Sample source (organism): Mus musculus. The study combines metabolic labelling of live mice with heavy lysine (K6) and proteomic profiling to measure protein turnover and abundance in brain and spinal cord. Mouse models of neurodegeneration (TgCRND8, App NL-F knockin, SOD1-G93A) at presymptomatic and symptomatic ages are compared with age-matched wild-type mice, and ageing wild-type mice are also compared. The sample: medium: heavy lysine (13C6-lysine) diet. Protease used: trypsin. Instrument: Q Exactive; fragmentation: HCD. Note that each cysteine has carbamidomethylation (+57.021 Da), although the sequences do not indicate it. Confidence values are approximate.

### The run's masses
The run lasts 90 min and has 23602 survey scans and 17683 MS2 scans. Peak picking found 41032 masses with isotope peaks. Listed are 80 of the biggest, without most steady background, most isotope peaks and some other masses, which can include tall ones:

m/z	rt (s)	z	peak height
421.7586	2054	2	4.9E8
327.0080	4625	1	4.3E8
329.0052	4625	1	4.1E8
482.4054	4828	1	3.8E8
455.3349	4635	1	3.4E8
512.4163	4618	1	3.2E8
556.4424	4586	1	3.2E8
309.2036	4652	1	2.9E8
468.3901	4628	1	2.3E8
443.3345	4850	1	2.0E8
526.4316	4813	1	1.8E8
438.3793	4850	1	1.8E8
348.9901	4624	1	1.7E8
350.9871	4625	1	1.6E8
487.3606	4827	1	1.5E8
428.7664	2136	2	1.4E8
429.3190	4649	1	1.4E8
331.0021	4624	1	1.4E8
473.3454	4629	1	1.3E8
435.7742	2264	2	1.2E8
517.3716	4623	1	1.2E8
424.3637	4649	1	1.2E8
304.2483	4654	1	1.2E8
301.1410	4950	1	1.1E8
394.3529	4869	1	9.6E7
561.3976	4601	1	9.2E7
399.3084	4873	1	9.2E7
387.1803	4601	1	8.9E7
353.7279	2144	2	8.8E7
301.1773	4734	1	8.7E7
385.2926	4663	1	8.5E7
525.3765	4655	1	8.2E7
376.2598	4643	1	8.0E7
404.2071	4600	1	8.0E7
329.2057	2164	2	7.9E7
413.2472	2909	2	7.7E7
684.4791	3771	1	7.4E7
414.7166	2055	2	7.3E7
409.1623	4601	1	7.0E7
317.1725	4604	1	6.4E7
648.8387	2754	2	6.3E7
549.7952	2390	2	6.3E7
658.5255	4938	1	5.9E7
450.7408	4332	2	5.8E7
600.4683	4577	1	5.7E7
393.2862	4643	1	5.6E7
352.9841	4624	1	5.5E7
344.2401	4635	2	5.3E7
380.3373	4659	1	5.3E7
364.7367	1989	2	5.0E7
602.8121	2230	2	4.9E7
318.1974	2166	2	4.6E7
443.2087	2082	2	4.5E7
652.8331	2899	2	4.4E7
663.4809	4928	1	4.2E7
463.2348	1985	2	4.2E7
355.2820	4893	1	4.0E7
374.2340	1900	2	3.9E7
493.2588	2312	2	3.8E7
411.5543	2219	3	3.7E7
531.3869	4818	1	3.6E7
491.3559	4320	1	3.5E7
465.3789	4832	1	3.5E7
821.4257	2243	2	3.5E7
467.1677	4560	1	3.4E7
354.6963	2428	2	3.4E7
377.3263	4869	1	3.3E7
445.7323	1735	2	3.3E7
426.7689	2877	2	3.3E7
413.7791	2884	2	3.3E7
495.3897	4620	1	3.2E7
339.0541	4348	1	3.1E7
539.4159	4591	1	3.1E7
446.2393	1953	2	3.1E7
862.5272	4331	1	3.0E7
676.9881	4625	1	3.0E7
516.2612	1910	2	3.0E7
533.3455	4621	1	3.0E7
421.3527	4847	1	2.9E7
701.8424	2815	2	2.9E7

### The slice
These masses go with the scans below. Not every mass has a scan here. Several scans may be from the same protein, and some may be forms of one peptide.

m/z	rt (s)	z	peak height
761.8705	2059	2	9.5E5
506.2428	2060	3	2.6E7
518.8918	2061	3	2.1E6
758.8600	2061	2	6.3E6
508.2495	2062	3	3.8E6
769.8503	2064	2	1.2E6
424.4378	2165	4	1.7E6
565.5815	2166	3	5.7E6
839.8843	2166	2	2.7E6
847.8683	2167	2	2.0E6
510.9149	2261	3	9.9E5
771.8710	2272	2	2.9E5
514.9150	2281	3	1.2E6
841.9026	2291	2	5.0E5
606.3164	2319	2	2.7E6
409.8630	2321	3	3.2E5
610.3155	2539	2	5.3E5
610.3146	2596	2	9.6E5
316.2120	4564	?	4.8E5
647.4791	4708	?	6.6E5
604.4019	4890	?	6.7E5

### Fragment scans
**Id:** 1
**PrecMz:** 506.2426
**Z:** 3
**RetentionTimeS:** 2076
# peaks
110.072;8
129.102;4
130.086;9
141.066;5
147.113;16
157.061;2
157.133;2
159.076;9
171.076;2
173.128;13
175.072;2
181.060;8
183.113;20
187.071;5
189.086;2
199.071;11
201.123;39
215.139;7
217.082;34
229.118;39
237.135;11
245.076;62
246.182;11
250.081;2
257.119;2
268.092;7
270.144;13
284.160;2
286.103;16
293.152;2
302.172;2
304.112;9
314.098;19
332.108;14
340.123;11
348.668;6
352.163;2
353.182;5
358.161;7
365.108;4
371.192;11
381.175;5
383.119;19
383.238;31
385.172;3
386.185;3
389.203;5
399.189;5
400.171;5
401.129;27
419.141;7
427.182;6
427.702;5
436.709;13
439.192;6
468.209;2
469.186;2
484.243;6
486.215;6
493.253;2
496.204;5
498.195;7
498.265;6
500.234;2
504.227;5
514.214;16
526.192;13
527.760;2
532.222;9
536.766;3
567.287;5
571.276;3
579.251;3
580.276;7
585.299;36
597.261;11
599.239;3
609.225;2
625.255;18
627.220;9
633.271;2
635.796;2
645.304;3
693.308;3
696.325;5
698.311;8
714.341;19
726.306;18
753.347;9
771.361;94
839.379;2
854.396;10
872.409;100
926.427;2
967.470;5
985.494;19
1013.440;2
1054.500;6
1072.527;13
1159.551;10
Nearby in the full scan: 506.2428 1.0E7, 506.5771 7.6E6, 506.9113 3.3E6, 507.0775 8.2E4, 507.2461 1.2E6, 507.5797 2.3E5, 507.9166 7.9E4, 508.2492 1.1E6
Annotated peaks: 110.072 immonium H | 129.102 y1-H2O+ | 130.086 y1-NH3+ | 141.066 internal TG-H2O | 147.113 y1+ | 157.061 internal SS-H2O | 159.076 internal TG | 175.072 internal SS | 187.071 internal GE | 189.086 internal ES-CO | 199.071 internal ES-H2O | 201.123 a2+ | 215.139 internal LT | 217.082 internal ES | 229.118 b2+ | 237.135 internal HV | 245.076 internal DE | 246.182 y2+ | 284.160 internal SLT-H2O | 286.103 internal ESS-H2O | 293.152 y5++ | 302.172 internal SLT | 304.112 internal ESS | 314.098 internal DES-H2O | 332.108 internal DES | 340.123 internal SDH | 348.668 y6-H2O++ | 352.163 internal DHV | 358.161 b3+ | 383.238 y3+ | 386.185 y7++ | 389.203 internal SSLT | 419.141 internal DESS | 427.182 b4-H2O+ | 427.702 y8-H2O++ | 436.709 y8++ | 439.192 internal SDHV | 484.243 y9-H2O++ | 493.253 y9++ | 498.265 y4+ | 500.234 precursor-H2O+++ | 504.227 a5+ | 514.214 b5-H2O+ | 527.760 y10-H2O++ | 532.222 b5+ | 536.766 y10++ | 567.287 y5-H2O+ | 571.276 y11-H2O++ | 580.276 y11++ | 585.299 y5+ | 635.796 y12-H2O++ | 645.304 b6+ | 693.308 y13-H2O++ | 696.325 y6-H2O+ | 714.341 y6+ | 753.347 y7-H2O+ | 771.361 y7+ | 854.396 y8-H2O+ | 872.409 y8+ | 985.494 y9+ | 1072.527 y10+ | 1159.551 y11+
Proposed peptide: IDESSLTGESDHVK (confidence 99%)

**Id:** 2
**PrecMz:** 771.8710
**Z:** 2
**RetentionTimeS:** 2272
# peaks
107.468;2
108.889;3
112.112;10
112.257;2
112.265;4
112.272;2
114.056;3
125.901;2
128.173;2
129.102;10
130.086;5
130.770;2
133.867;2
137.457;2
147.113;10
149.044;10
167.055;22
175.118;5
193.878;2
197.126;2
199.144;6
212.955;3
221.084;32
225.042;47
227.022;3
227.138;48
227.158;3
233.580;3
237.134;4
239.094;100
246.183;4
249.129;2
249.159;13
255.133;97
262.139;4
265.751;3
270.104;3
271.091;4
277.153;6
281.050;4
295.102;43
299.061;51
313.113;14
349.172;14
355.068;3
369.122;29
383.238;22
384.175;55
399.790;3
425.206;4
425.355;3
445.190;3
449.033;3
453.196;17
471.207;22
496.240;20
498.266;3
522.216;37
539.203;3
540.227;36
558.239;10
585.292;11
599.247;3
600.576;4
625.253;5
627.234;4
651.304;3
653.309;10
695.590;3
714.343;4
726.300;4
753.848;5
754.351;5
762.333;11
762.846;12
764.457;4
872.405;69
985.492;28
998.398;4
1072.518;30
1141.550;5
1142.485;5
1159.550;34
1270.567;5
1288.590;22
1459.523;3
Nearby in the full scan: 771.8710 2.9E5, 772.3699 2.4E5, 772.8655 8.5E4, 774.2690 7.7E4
Against scan 1, this peptide measures about 26.02 Da heavier. The peaks in common include that scan's y3+, y4+, y5+, y6+, y8+, y9+, y10+ and y11+. Shifted by that mass: scan 1's b2+ to 255.133, b3+ to 384.175, b5+ to 558.239.
Annotated peaks: 112.112 a1+ | 129.102 y1-H2O+ | 130.086 y1-NH3+ | 147.113 y1+ | 227.138 a2+ | 237.134 internal HV | 246.183 y2+ | 255.133 b2+ | 383.238 y3+ | 384.175 b3+ | 453.196 b4-H2O+ | 471.207 b4+ | 498.266 y4+ | 540.227 b5-H2O+ | 558.239 b5+ | 585.292 y5+ | 653.309 b6-H2O+ | 714.343 y6+ | 754.351 b7-H2O+ | 872.405 y8+ | 985.492 y9+ | 1072.518 y10+ | 1141.550 y11-H2O+ | 1142.485 b11-H2O+ | 1159.550 y11+ | 1270.567 y12-H2O+ | 1288.590 y12+
Proposed peptide: [Delta:H(2)C(2)]-IDESSLTGESDHVK (confidence 90%)

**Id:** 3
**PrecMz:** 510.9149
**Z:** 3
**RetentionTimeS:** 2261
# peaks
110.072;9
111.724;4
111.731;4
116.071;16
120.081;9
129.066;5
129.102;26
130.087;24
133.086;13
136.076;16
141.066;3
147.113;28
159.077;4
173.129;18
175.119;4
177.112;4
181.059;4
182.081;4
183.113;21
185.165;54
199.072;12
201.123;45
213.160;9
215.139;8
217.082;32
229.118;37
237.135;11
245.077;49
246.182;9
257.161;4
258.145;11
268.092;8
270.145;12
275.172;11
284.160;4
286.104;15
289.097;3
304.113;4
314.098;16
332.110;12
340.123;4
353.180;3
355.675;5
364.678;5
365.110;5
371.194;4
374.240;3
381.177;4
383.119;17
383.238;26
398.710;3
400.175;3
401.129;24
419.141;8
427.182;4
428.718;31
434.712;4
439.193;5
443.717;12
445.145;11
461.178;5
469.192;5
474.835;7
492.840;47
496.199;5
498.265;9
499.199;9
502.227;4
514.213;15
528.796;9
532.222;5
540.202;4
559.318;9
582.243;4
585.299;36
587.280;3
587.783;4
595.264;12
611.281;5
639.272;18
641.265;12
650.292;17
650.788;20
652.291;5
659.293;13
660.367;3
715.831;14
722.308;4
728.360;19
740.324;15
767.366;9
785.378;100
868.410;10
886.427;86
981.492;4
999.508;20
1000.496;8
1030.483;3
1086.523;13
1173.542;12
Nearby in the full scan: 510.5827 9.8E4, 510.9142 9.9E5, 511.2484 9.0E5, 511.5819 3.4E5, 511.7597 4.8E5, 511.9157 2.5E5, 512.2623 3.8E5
Compared with scan 1, this peptide measures about 14.02 Da heavier. Recurring here: scan 1's b2+, b5+, y1+, y2+, y3+, y4+ and y5+. Shifted by that mass, divided by the ion's charge: that scan's y6+ to 728.360, y7+ to 785.378, y8+ to 886.427, y8++ to 443.717, y9+ to 999.508.
Annotated peaks: 110.072 immonium H | 129.102 y1-H2O+ | 130.087 y1-NH3+ | 147.113 y1+ | 201.123 a2+ | 229.118 b2+ | 246.182 y2+ | 286.104 internal ESS-H2O | 304.113 internal ESS | 314.098 internal DES-H2O | 332.110 internal DES | 340.123 internal SDH | 355.675 y6-H2O++ | 364.678 y6++ | 383.238 y3+ | 419.141 internal DESS | 427.182 b4-H2O+ | 434.712 y8-H2O++ | 439.193 internal SDHV | 443.717 y8++ | 498.265 y4+ | 514.213 b5-H2O+ | 532.222 b5+ | 585.299 y5+ | 587.280 y11++ | 587.783 y11++ M+1 | 728.360 y6+ | 767.366 y7-H2O+ | 785.378 y7+ | 868.410 y8-H2O+ | 886.427 y8+ | 981.492 y9-H2O+ | 999.508 y9+ | 1086.523 y10+
Proposed peptide: IDESSLTGE[Methyl]SDHVK (confidence 90%)

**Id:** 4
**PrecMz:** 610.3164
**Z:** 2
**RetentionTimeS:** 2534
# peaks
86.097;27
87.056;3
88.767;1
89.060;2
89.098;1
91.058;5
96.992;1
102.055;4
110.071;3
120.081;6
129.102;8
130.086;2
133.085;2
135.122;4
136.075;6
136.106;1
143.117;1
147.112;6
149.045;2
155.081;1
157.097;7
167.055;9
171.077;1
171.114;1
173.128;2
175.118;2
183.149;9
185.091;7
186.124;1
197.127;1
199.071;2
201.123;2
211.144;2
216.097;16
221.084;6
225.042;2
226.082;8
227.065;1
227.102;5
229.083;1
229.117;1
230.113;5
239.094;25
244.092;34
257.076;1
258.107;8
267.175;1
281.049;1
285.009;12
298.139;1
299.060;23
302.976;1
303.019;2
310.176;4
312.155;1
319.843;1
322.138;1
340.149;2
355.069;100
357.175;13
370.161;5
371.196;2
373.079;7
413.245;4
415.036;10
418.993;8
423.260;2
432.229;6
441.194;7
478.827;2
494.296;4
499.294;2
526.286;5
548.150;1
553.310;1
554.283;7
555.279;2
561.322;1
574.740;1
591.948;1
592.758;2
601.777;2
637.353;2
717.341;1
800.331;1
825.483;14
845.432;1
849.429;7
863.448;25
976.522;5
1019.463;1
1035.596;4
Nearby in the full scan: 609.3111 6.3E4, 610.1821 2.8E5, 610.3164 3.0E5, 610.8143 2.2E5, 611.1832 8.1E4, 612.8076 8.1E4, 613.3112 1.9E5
Annotated peaks: 86.097 immonium L/I | 87.056 a1+ | 102.055 immonium E | 129.102 y1-H2O+ | 130.086 y1-NH3+ | 136.075 immonium Y | 147.112 y1+ | 216.097 a2+ | 226.082 b2-H2O+ | 227.065 b2-NH3+ | 244.092 b2+ | 310.176 y2+ | 340.149 b3-NH3+ | 357.175 b3+ | 370.161 internal PEE[Methyl] | 423.260 y3+ | 432.229 y7++ | 441.194 internal PEE[Methyl]A | 494.296 y4+ | 554.283 internal PEE[Methyl]AL | 637.353 y5+ | 717.341 internal PEE[Methyl]ALY | 845.432 y7-H2O+ | 863.448 y7+
Proposed peptide: NEIPEE[Methyl]ALYK (confidence 85%) or NEIPE[Methyl]EALYK (confidence 5%)

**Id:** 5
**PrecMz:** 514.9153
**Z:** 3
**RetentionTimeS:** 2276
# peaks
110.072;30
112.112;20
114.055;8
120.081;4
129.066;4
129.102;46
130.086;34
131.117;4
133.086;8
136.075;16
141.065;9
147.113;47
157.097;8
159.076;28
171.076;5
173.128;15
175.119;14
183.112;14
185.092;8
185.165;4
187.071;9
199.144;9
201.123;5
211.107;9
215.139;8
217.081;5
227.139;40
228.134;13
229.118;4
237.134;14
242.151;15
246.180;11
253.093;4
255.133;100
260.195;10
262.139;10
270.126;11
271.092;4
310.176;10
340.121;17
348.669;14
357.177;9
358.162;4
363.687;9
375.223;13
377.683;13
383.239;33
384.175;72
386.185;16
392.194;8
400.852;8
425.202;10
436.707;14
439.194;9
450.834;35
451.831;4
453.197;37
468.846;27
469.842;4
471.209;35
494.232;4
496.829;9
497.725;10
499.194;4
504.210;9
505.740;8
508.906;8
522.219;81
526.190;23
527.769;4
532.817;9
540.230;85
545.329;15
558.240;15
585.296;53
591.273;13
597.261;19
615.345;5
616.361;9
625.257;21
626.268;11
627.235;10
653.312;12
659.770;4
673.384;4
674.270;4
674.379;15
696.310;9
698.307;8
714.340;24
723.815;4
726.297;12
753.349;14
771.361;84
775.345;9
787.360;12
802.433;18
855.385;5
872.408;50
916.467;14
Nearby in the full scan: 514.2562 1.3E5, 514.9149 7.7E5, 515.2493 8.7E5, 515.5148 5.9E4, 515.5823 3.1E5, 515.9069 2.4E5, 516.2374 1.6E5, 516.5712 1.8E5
The same neutral mass as scan 2, at another charge and at about the same time. The peaks in common include that scan's b4+, b5+, y1+, y2+, y3+, y5+, y6+ and y8+.
Annotated peaks: 110.072 immonium H | 112.112 a1+ | 129.102 y1-H2O+ | 130.086 y1-NH3+ | 141.065 internal TG-H2O | 147.113 y1+ | 159.076 internal TG | 173.128 internal SL-CO | 183.112 internal SL-H2O | 187.071 internal GE | 201.123 internal SL | 215.139 internal LT | 217.081 internal ES | 227.139 a2+ | 237.134 internal HV | 246.180 y2+ | 253.093 internal DH | 255.133 b2+ | 340.121 internal SDH | 348.669 y6-H2O++ | 383.239 y3+ | 384.175 b3+ | 386.185 y7++ | 436.707 y8++ | 439.194 internal SDHV | 453.197 b4-H2O+ | 471.209 b4+ | 508.906 precursor-H2O+++ | 540.230 b5-H2O+ | 558.240 b5+ | 585.296 y5+ | 653.312 b6-H2O+ | 714.340 y6+ | 753.349 y7-H2O+ | 771.361 y7+ | 855.385 y8-NH3+ | 872.408 y8+
Proposed peptide: [Delta:H(2)C(2)]-IDESSLTGESDHVK (confidence 90%)

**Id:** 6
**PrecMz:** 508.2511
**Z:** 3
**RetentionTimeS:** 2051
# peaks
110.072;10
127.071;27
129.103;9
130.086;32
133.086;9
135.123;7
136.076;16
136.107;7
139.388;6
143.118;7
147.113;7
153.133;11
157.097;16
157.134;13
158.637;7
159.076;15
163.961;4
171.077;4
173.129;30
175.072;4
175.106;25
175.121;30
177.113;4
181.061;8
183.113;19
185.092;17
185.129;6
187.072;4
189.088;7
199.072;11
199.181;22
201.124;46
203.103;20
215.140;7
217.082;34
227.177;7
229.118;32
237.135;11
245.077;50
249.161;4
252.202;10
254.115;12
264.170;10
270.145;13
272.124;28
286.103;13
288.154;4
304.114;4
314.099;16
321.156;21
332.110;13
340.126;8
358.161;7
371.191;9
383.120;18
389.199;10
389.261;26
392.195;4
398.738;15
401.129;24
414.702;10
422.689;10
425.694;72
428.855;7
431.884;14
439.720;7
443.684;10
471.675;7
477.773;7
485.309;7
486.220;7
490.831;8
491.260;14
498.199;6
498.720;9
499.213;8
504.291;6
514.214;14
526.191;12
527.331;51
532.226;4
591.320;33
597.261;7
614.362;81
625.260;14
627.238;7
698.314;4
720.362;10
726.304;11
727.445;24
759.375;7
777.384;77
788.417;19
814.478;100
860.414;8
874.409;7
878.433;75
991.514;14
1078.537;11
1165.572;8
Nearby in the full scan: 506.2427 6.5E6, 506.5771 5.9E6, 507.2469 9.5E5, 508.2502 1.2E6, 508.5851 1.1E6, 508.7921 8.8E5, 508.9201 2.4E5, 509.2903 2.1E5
Against scan 1, this peptide measures about 6.03 Da heavier. The peaks in common include that scan's b2+, b3+ and b5+. Shifted by that mass: scan 1's y1+ to 153.133, y2+ to 252.202, y3+ to 389.261, y4+ to 504.291, y5+ to 591.320.
Annotated peaks: 110.072 immonium H | 135.123 y1-H2O+ | 136.107 y1-NH3+ | 153.133 y1+ | 201.124 a2+ | 229.118 b2+ | 252.202 y2+ | 270.145 internal SSL-H2O | 286.103 internal ESS-H2O | 288.154 internal SSL | 304.114 internal ESS | 314.099 internal DES-H2O | 332.110 internal DES | 340.126 internal SDH | 358.161 b3+ | 389.199 y7++ | 389.261 y3+ | 439.720 y8++ | 504.291 y4+ | 514.214 b5-H2O+ | 532.226 b5+ | 591.320 y5+ | 720.362 y6+ | 759.375 y7-H2O+ | 777.384 y7+ | 860.414 y8-H2O+ | 878.433 y8+ | 991.514 y9+ | 1165.572 y11+
Proposed peptide: IDESSLTGESDHVK[Label:13C(6)] (confidence 99%)

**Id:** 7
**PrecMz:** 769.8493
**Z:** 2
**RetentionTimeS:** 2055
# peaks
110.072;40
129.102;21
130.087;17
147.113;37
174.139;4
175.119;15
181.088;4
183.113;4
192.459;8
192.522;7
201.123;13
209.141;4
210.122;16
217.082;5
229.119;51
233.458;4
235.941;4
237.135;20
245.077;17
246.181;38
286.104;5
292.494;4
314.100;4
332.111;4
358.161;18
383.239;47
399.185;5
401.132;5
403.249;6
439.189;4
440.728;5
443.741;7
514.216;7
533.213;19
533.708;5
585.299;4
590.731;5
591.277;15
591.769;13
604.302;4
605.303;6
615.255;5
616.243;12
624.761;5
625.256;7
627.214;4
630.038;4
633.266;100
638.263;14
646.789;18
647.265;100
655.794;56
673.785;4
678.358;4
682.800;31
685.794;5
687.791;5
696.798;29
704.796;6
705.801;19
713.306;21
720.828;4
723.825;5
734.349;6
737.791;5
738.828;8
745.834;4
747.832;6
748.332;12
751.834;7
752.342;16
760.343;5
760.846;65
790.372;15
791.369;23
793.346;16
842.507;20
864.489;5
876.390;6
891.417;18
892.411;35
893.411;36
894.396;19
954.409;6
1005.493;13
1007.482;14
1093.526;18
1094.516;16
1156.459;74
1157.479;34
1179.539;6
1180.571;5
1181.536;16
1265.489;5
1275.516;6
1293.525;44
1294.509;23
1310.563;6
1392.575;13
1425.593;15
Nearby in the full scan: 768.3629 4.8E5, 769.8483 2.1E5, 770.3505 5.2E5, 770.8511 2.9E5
Relative to scan 1, this peptide measures about 21.98 Da heavier. The peaks in common include scan 1's b2+, b3+, y1+, y2+, y3+ and y5+. Shifted by that mass: scan 1's y7+ to 793.346, y8+ to 894.396, y9+ to 1007.482, y10+ to 1094.516, y11+ to 1181.536.
Annotated peaks: 110.072 immonium H | 129.102 y1-H2O+ | 130.087 y1-NH3+ | 147.113 y1+ | 201.123 a2+ | 209.141 internal HV-CO | 217.082 internal ES | 229.119 b2+ | 237.135 internal HV | 245.077 internal DE | 246.181 y2+ | 314.100 internal DES-H2O | 332.111 internal DES | 358.161 b3+ | 383.239 y3+ | 439.189 y8-NH3++ | 514.216 b5-H2O+ | 585.299 y5+ | 591.277 y11++ | 638.263 b12-H2O++ | 646.789 y12-H2O++ | 647.265 b12++ | 655.794 y12++ | 687.791 b13-H2O++ | 696.798 b13++ | 704.796 y13-NH3++ | 713.306 y13++ | 760.846 precursor-H2O++ | 793.346 y7+ | 876.390 y8-H2O+ | 894.396 y8+ | 954.409 b9+ | 1007.482 y9+ | 1094.516 y10+ | 1156.459 b11+ | 1181.536 y11+ | 1275.516 b12-H2O+ | 1293.525 b12+ | 1310.563 y12+ | 1392.575 b13+ | 1425.593 y13+
Proposed peptide: IDESSLTGESDHVK plus a sodium ion in place of a proton (+21.982 Da), site not determined (confidence 90%)

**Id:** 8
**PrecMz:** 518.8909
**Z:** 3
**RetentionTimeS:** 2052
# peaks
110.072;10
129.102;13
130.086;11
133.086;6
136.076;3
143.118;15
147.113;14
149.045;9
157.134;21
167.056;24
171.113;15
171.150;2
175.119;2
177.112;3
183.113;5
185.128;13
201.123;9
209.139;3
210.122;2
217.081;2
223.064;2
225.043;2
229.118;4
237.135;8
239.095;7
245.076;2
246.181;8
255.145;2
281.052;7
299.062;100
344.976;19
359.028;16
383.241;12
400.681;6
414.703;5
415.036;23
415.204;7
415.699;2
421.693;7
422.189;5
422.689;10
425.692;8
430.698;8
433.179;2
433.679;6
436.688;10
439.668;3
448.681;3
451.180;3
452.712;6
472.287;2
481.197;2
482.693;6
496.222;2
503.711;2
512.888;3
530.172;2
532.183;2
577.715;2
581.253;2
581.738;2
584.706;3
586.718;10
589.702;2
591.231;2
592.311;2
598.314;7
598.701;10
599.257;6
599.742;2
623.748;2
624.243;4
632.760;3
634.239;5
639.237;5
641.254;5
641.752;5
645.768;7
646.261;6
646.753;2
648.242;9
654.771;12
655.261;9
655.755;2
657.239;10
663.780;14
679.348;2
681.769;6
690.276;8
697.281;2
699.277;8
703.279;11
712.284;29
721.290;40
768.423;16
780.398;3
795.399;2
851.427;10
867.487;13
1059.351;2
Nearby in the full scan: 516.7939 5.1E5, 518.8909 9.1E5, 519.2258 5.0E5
Annotated peaks: 110.072 immonium H | 129.102 y1-H2O+ | 130.086 y1-NH3+ | 147.113 y1+ | 201.123 a2+ | 229.118 b2+ | 246.181 y2+ | 383.241 y3+ | 481.197 y13+++ | 503.711 y9-NH3++ | 512.888 precursor-H2O+++ | 599.257 y11++ | 654.771 y12-H2O++ | 655.261 y12-NH3++ | 663.780 y12++ | 712.284 y13-H2O++ | 721.290 y13++
Proposed peptide: IDESSLTGESDHVK plus a calcium ion in place of two protons (+37.947 Da), site not determined (confidence 40%) or none of these (confidence 60%)

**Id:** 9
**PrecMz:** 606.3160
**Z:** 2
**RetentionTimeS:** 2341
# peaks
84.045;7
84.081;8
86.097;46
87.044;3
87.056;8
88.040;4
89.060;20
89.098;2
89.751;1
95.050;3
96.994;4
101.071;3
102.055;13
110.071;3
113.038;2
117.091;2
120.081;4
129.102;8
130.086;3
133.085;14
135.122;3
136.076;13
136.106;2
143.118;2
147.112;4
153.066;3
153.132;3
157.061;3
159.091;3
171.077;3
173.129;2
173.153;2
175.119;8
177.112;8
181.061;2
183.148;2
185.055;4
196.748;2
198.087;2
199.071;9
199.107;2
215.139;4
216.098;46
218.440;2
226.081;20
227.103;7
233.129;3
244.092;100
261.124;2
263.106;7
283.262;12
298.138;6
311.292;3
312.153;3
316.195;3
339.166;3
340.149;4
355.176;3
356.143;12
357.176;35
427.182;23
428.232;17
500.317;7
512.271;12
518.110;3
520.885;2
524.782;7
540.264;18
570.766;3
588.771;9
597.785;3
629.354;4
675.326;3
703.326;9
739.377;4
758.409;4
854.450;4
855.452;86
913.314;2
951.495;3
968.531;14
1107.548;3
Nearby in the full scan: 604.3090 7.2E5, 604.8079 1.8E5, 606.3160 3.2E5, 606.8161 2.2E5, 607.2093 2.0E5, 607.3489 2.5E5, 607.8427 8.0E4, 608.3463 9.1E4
Relative to scan 4, the neutral mass is about 8.00 Da lighter. The peaks in common include scan 4's b2+ and b3+. Moved by the same mass, divided by the ion's charge: scan 4's y5+ to 629.354, y7+ to 855.452, y7++ to 428.232.
Annotated peaks: 84.045 immonium E-H2O | 86.097 immonium L/I | 87.056 a1+ | 102.055 immonium E | 135.122 y1-H2O+ | 136.076 immonium Y | 136.106 y1-NH3+ | 153.132 y1+ | 199.107 internal PE-CO | 216.098 a2+ | 226.081 b2-H2O+ | 227.103 internal PE | 244.092 b2+ | 316.195 y2+ | 339.166 b3-H2O+ | 340.149 b3-NH3+ | 356.143 internal PEE | 357.176 b3+ | 427.182 internal PEEA | 428.232 y7++ | 500.317 y4+ | 540.264 internal PEEAL | 629.354 y5+ | 703.326 internal PEEALY | 855.452 y7+ | 968.531 y8+
Proposed peptide: NEIPEEALYK[Label:13C(6)] (confidence 99%)

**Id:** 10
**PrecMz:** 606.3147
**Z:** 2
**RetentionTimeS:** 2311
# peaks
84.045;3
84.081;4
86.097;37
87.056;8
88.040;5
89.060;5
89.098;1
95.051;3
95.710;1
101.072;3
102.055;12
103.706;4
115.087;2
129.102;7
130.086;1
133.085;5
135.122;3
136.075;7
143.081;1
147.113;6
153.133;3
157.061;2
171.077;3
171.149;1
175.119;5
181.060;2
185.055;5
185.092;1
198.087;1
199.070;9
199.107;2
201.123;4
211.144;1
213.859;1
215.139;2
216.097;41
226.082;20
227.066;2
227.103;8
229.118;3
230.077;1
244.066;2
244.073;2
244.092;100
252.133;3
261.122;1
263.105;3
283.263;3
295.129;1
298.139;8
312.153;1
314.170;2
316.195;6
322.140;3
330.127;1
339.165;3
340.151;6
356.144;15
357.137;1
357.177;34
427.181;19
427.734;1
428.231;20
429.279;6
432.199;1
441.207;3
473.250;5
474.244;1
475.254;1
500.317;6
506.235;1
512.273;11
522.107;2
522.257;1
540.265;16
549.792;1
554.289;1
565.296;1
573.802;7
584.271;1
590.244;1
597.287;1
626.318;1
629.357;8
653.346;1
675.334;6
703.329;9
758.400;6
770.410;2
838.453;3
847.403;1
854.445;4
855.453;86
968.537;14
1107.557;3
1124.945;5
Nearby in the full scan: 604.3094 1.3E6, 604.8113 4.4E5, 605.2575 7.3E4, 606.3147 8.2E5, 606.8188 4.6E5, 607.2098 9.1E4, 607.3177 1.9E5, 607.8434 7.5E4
Same precursor as scan 9. The peaks in common include that scan's b3+, y1+, y2+, y4+, y5+, y7+, y7++ and y8+.
Annotated peaks: 84.045 immonium E-H2O | 86.097 immonium L/I | 87.056 a1+ | 102.055 immonium E | 135.122 y1-H2O+ | 136.075 immonium Y | 153.133 y1+ | 199.107 internal PE-CO | 211.144 internal IP | 216.097 a2+ | 226.082 b2-H2O+ | 227.066 b2-NH3+ | 227.103 internal PE | 244.092 b2+ | 314.170 internal EAL | 316.195 y2+ | 330.127 internal EEA | 339.165 b3-H2O+ | 340.151 b3-NH3+ | 356.144 internal PEE | 357.177 b3+ | 427.181 internal PEEA | 428.231 y7++ | 429.279 y3+ | 500.317 y4+ | 540.265 internal PEEAL | 629.357 y5+ | 703.329 internal PEEALY | 758.400 y6+ | 855.453 y7+ | 968.537 y8+
Proposed peptide: NEIPEEALYK[Label:13C(6)] (confidence 99%)

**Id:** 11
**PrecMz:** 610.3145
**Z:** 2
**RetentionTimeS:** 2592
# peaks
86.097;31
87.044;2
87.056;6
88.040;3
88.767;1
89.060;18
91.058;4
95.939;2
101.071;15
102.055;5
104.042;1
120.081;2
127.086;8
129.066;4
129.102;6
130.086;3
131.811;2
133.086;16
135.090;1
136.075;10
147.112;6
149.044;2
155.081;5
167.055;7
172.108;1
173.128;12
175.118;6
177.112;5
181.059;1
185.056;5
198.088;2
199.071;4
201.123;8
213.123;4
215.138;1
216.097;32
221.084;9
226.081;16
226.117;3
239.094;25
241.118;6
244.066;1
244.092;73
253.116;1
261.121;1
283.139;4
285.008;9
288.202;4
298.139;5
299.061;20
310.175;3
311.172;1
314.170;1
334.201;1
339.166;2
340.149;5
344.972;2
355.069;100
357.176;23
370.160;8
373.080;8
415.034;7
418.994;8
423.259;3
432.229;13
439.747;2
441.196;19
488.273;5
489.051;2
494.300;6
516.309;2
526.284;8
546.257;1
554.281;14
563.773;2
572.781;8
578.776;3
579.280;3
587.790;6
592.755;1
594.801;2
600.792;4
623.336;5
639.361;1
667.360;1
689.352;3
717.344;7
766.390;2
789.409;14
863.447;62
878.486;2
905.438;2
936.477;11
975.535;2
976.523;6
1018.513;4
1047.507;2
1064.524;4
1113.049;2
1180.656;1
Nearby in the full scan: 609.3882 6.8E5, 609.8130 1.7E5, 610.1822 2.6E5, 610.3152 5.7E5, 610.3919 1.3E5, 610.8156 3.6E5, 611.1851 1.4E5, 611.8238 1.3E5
Same precursor as scan 4. A modification may sit on another residue here, which would move the fragments between the two sites. Recurring here: scan 4's b2+, b3+, y1+, y2+, y3+, y4+, y7+ and y7++.
Annotated peaks: 86.097 immonium L/I | 87.056 a1+ | 102.055 immonium E | 129.102 y1-H2O+ | 130.086 y1-NH3+ | 136.075 immonium Y | 147.112 y1+ | 216.097 a2+ | 226.081 b2-H2O+ | 244.092 b2+ | 310.175 y2+ | 314.170 internal EAL | 339.166 b3-H2O+ | 340.149 b3-NH3+ | 357.176 b3+ | 370.160 internal PE[Methyl]E | 423.259 y3+ | 432.229 y7++ | 441.196 internal PE[Methyl]EA | 494.300 y4+ | 554.281 internal PE[Methyl]EAL | 579.280 b5-H2O+ | 623.336 y5+ | 717.344 internal PE[Methyl]EALY | 766.390 y6+ | 863.447 y7+ | 976.523 y8+
Proposed peptide: NEIPE[Methyl]EALYK (confidence 85%) or none of these (confidence 15%)

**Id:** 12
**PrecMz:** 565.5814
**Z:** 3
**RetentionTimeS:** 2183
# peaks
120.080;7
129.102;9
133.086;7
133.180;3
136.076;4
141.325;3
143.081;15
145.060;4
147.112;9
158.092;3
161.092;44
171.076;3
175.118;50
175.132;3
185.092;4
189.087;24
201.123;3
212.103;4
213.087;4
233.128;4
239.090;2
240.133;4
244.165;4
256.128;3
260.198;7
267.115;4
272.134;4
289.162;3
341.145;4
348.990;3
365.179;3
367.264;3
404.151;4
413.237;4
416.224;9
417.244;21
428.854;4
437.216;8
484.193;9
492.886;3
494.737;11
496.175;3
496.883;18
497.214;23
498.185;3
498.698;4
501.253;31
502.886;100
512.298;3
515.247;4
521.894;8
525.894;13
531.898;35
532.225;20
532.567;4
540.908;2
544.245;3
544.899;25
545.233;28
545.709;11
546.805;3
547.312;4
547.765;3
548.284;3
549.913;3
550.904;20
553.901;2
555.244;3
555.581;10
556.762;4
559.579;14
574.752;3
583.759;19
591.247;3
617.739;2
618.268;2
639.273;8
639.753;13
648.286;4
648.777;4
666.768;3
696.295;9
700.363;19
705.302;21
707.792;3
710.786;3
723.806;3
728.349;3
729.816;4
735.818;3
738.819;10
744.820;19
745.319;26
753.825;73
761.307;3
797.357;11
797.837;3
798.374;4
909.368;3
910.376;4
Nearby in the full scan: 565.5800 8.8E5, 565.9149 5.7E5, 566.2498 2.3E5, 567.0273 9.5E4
Annotated peaks: 158.092 y1-NH3+ | 161.092 a2+ | 171.076 b2-H2O+ | 175.118 y1+ | 189.087 b2+ | 341.145 internal PNE | 417.244 y3+ | 498.698 y9++ | 502.886 y14+++ | 531.898 y15+++ | 555.244 y10++ | 559.579 precursor-H2O+++ | 574.752 y11-H2O++ | 583.759 y11++ | 639.273 y12-H2O++ | 648.286 y12++ | 696.295 y13-H2O++ | 705.302 y13++ | 744.820 y14-H2O++ | 745.319 y14-NH3++ | 753.825 y14++ | 797.357 y15++ | 909.368 y8+
Proposed peptide: TSPNEGLSGNPADLER and a calcium ion in place of two protons (+37.947 Da), position not fixed by the fragments (confidence 90%)

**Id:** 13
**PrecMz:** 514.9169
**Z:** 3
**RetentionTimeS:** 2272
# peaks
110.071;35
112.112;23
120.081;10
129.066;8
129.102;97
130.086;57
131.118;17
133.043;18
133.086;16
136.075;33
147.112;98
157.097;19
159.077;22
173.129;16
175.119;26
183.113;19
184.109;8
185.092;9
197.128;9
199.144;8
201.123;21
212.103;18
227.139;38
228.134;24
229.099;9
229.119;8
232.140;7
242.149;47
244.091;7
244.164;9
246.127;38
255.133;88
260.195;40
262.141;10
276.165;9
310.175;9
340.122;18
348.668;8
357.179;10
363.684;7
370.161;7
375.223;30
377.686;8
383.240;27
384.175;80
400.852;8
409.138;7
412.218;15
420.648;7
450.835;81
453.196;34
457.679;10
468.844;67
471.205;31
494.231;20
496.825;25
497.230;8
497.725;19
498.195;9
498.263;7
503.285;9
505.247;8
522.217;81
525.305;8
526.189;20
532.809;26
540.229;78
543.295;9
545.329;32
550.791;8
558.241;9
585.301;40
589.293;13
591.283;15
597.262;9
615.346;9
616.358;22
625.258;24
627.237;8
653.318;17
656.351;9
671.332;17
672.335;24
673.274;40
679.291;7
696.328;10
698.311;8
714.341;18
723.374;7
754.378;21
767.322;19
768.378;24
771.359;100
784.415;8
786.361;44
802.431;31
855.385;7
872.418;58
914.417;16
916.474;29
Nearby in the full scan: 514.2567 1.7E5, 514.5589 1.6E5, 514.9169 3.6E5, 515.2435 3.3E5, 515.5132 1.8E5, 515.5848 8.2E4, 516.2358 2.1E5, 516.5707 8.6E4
Same neutral mass as scan 2, at another charge and at about the same time. The peaks in common include scan 2's b4+, b5+, y1+, y3+, y4+, y5+, y6+ and y8+.
Annotated peaks: 110.071 immonium H | 112.112 a1+ | 129.102 y1-H2O+ | 130.086 y1-NH3+ | 147.112 y1+ | 227.139 a2+ | 255.133 b2+ | 340.122 internal SDH | 348.668 y6-H2O++ | 383.240 y3+ | 384.175 b3+ | 453.196 b4-H2O+ | 471.205 b4+ | 498.263 y4+ | 540.229 b5-H2O+ | 558.241 b5+ | 585.301 y5+ | 653.318 b6-H2O+ | 671.332 b6+ | 696.328 y6-H2O+ | 714.341 y6+ | 771.359 y7+ | 855.385 y8-NH3+ | 872.418 y8+
Proposed peptide: [Delta:H(2)C(2)]-IDESSLTGESDHVK (confidence 90%)

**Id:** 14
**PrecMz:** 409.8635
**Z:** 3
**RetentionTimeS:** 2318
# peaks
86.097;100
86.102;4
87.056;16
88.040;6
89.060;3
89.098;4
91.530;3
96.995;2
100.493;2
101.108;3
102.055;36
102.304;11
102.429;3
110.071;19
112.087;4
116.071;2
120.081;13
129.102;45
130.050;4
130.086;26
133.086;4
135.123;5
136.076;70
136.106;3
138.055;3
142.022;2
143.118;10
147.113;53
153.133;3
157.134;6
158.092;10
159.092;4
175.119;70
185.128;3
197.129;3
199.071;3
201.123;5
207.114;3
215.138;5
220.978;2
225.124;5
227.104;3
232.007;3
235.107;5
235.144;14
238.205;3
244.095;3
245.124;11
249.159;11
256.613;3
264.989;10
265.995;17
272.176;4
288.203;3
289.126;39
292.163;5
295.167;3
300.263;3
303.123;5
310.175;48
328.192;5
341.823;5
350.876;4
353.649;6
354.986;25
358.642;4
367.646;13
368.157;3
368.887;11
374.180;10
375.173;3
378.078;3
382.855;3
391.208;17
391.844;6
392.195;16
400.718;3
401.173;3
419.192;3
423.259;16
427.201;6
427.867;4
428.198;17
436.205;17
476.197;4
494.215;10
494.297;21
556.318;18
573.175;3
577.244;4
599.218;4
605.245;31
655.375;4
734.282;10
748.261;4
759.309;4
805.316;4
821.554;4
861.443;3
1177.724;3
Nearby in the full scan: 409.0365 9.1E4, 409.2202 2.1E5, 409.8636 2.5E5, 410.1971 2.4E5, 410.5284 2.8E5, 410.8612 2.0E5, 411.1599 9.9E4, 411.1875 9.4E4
Against scan 4, the neutral mass is about 7.95 Da heavier. Recurring here: scan 4's b2+, y1+, y2+, y3+ and y4+. Moved by the same mass, divided by the ion's charge: that scan's y7++ to 436.205.
Annotated peaks: 86.097 immonium L/I | 87.056 a1+ | 101.108 immonium K | 102.055 immonium E | 129.102 y1-H2O+ | 130.086 y1-NH3+ | 136.076 immonium Y | 147.113 y1+ | 244.095 b2+ | 292.163 y2-H2O+ | 310.175 y2+ | 423.259 y3+ | 427.201 y7-H2O++ | 436.205 y7++ | 494.297 y4+ | 605.245 b5+ | 734.282 b6+
Proposed peptide: NEIPEEALYK with a sodium ion in place of a proton (+21.982 Da) (unlocalised) (confidence 90%)

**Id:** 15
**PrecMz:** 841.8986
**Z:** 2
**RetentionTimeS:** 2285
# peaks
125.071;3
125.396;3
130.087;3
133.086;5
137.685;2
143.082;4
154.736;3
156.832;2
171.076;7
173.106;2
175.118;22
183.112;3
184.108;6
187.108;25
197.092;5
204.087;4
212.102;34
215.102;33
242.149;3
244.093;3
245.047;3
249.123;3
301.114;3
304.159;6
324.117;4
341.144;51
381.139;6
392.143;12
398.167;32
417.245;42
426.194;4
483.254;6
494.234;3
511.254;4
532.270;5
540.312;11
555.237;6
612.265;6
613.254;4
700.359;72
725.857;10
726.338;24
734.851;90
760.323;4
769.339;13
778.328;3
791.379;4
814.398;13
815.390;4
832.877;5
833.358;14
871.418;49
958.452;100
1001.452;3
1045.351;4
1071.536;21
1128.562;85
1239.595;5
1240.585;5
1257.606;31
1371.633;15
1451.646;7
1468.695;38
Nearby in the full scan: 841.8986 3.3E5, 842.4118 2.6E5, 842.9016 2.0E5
Annotated peaks: 175.118 y1+ | 184.108 internal PN-CO | 187.108 a2+ | 197.092 b2-H2O+ | 212.102 internal PN | 215.102 b2+ | 244.093 internal NE | 301.114 internal NEG | 304.159 y2+ | 341.144 internal PNE | 398.167 internal PNEG | 417.245 y3+ | 426.194 b4+ | 532.270 y4+ | 555.237 b5+ | 612.265 b6+ | 700.359 y6+ | 726.338 y14-NH3++ | 734.851 y14++ | 814.398 y7+ | 871.418 y8+ | 958.452 y9+ | 1071.536 y10+ | 1128.562 y11+ | 1239.595 y12-H2O+ | 1240.585 y12-NH3+ | 1257.606 y12+ | 1371.633 y13+ | 1468.695 y14+
Proposed peptide: [Delta:H(2)C(2)]-TSPNEGLSGNPADLER (confidence 65%) or none of these (confidence 35%)

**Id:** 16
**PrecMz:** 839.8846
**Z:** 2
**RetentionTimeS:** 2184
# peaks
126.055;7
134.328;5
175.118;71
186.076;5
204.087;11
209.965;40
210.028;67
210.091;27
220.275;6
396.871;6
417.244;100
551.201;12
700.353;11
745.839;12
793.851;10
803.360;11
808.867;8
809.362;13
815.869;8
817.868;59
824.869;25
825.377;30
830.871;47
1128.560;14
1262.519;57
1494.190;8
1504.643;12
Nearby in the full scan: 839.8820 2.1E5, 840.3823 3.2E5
Annotated peaks: 175.118 y1+ | 417.244 y3+ | 551.201 b5+ | 700.353 y6+ | 745.839 y14++ | 830.871 precursor-H2O++ | 1128.560 y11+ | 1262.519 b13+ | 1504.643 b15+
Proposed peptide: TSPNEGLSGNPADLER with a sodium ion in place of a proton (+21.982 Da); the site is not settled (confidence 40%) or none of these (confidence 60%)

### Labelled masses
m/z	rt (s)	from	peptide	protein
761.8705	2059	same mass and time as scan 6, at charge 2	IDESSLTGESDHVK[Label:13C(6)]	Atp2b1 (or a close relative)
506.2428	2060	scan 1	IDESSLTGESDHVK	Atp2b1 (or a close relative)
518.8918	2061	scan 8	IDESSLTGESDHVK + a calcium ion in place of two protons (+37.947 Da) (site open) (only a guess)	Atp2b1 (or a close relative), if the peptide is right
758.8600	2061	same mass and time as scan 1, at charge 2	IDESSLTGESDHVK	Atp2b1 (or a close relative)
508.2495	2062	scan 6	IDESSLTGESDHVK[Label:13C(6)]	Atp2b1 (or a close relative)
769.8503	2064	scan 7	IDESSLTGESDHVK plus a sodium ion in place of a proton (+21.982 Da), site not determined	Atp2b1 (or a close relative)
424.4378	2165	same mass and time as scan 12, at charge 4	TSPNEGLSGNPADLER + a calcium ion in place of two protons (+37.947 Da) (site open)	Atp2b1
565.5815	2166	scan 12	TSPNEGLSGNPADLER, carrying a calcium ion in place of two protons (+37.947 Da) at an undetermined site	Atp2b1
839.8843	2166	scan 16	TSPNEGLSGNPADLER and a sodium ion in place of a proton (+21.982 Da), position not fixed by the fragments (only a guess)	Atp2b1, if the peptide is right
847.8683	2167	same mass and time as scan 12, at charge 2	TSPNEGLSGNPADLER and a calcium ion in place of two protons (+37.947 Da), position not fixed by the fragments	Atp2b1
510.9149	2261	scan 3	IDESSLTGE[Methyl]SDHVK	Atp2b1 (or a close relative)
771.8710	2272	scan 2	[Delta:H(2)C(2)]-IDESSLTGESDHVK	Atp2b1 (or a close relative)
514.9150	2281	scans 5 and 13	[Delta:H(2)C(2)]-IDESSLTGESDHVK	Atp2b1 (or a close relative)
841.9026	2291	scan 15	[Delta:H(2)C(2)]-TSPNEGLSGNPADLER (uncertain)	Atp2b1, if the peptide is right
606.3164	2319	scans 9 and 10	NEIPEEALYK[Label:13C(6)]	Atp2b1
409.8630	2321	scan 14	NEIPEEALYK with a sodium ion in place of a proton (+21.982 Da); the site is not settled	Atp2b1
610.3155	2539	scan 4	NEIPEE[Methyl]ALYK (site uncertain)	Atp2b1
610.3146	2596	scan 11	NEIPE[Methyl]EALYK	Atp2b1
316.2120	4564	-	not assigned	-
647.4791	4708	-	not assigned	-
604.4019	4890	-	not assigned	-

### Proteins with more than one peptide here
- Scans 1, 2, 3, 4, 5, 6, 7, 9, 10, 11, 12, 13 and 14: 3 peptides of Plasma membrane calcium-transporting ATPase 1 (Atp2b1, G5E829). These scans cover residues 65-80, 238-251 and 565-574 of its 1220 residues. 1 of the peptides could also come from a close relative. Scans 8, 15 and 16 may belong here too.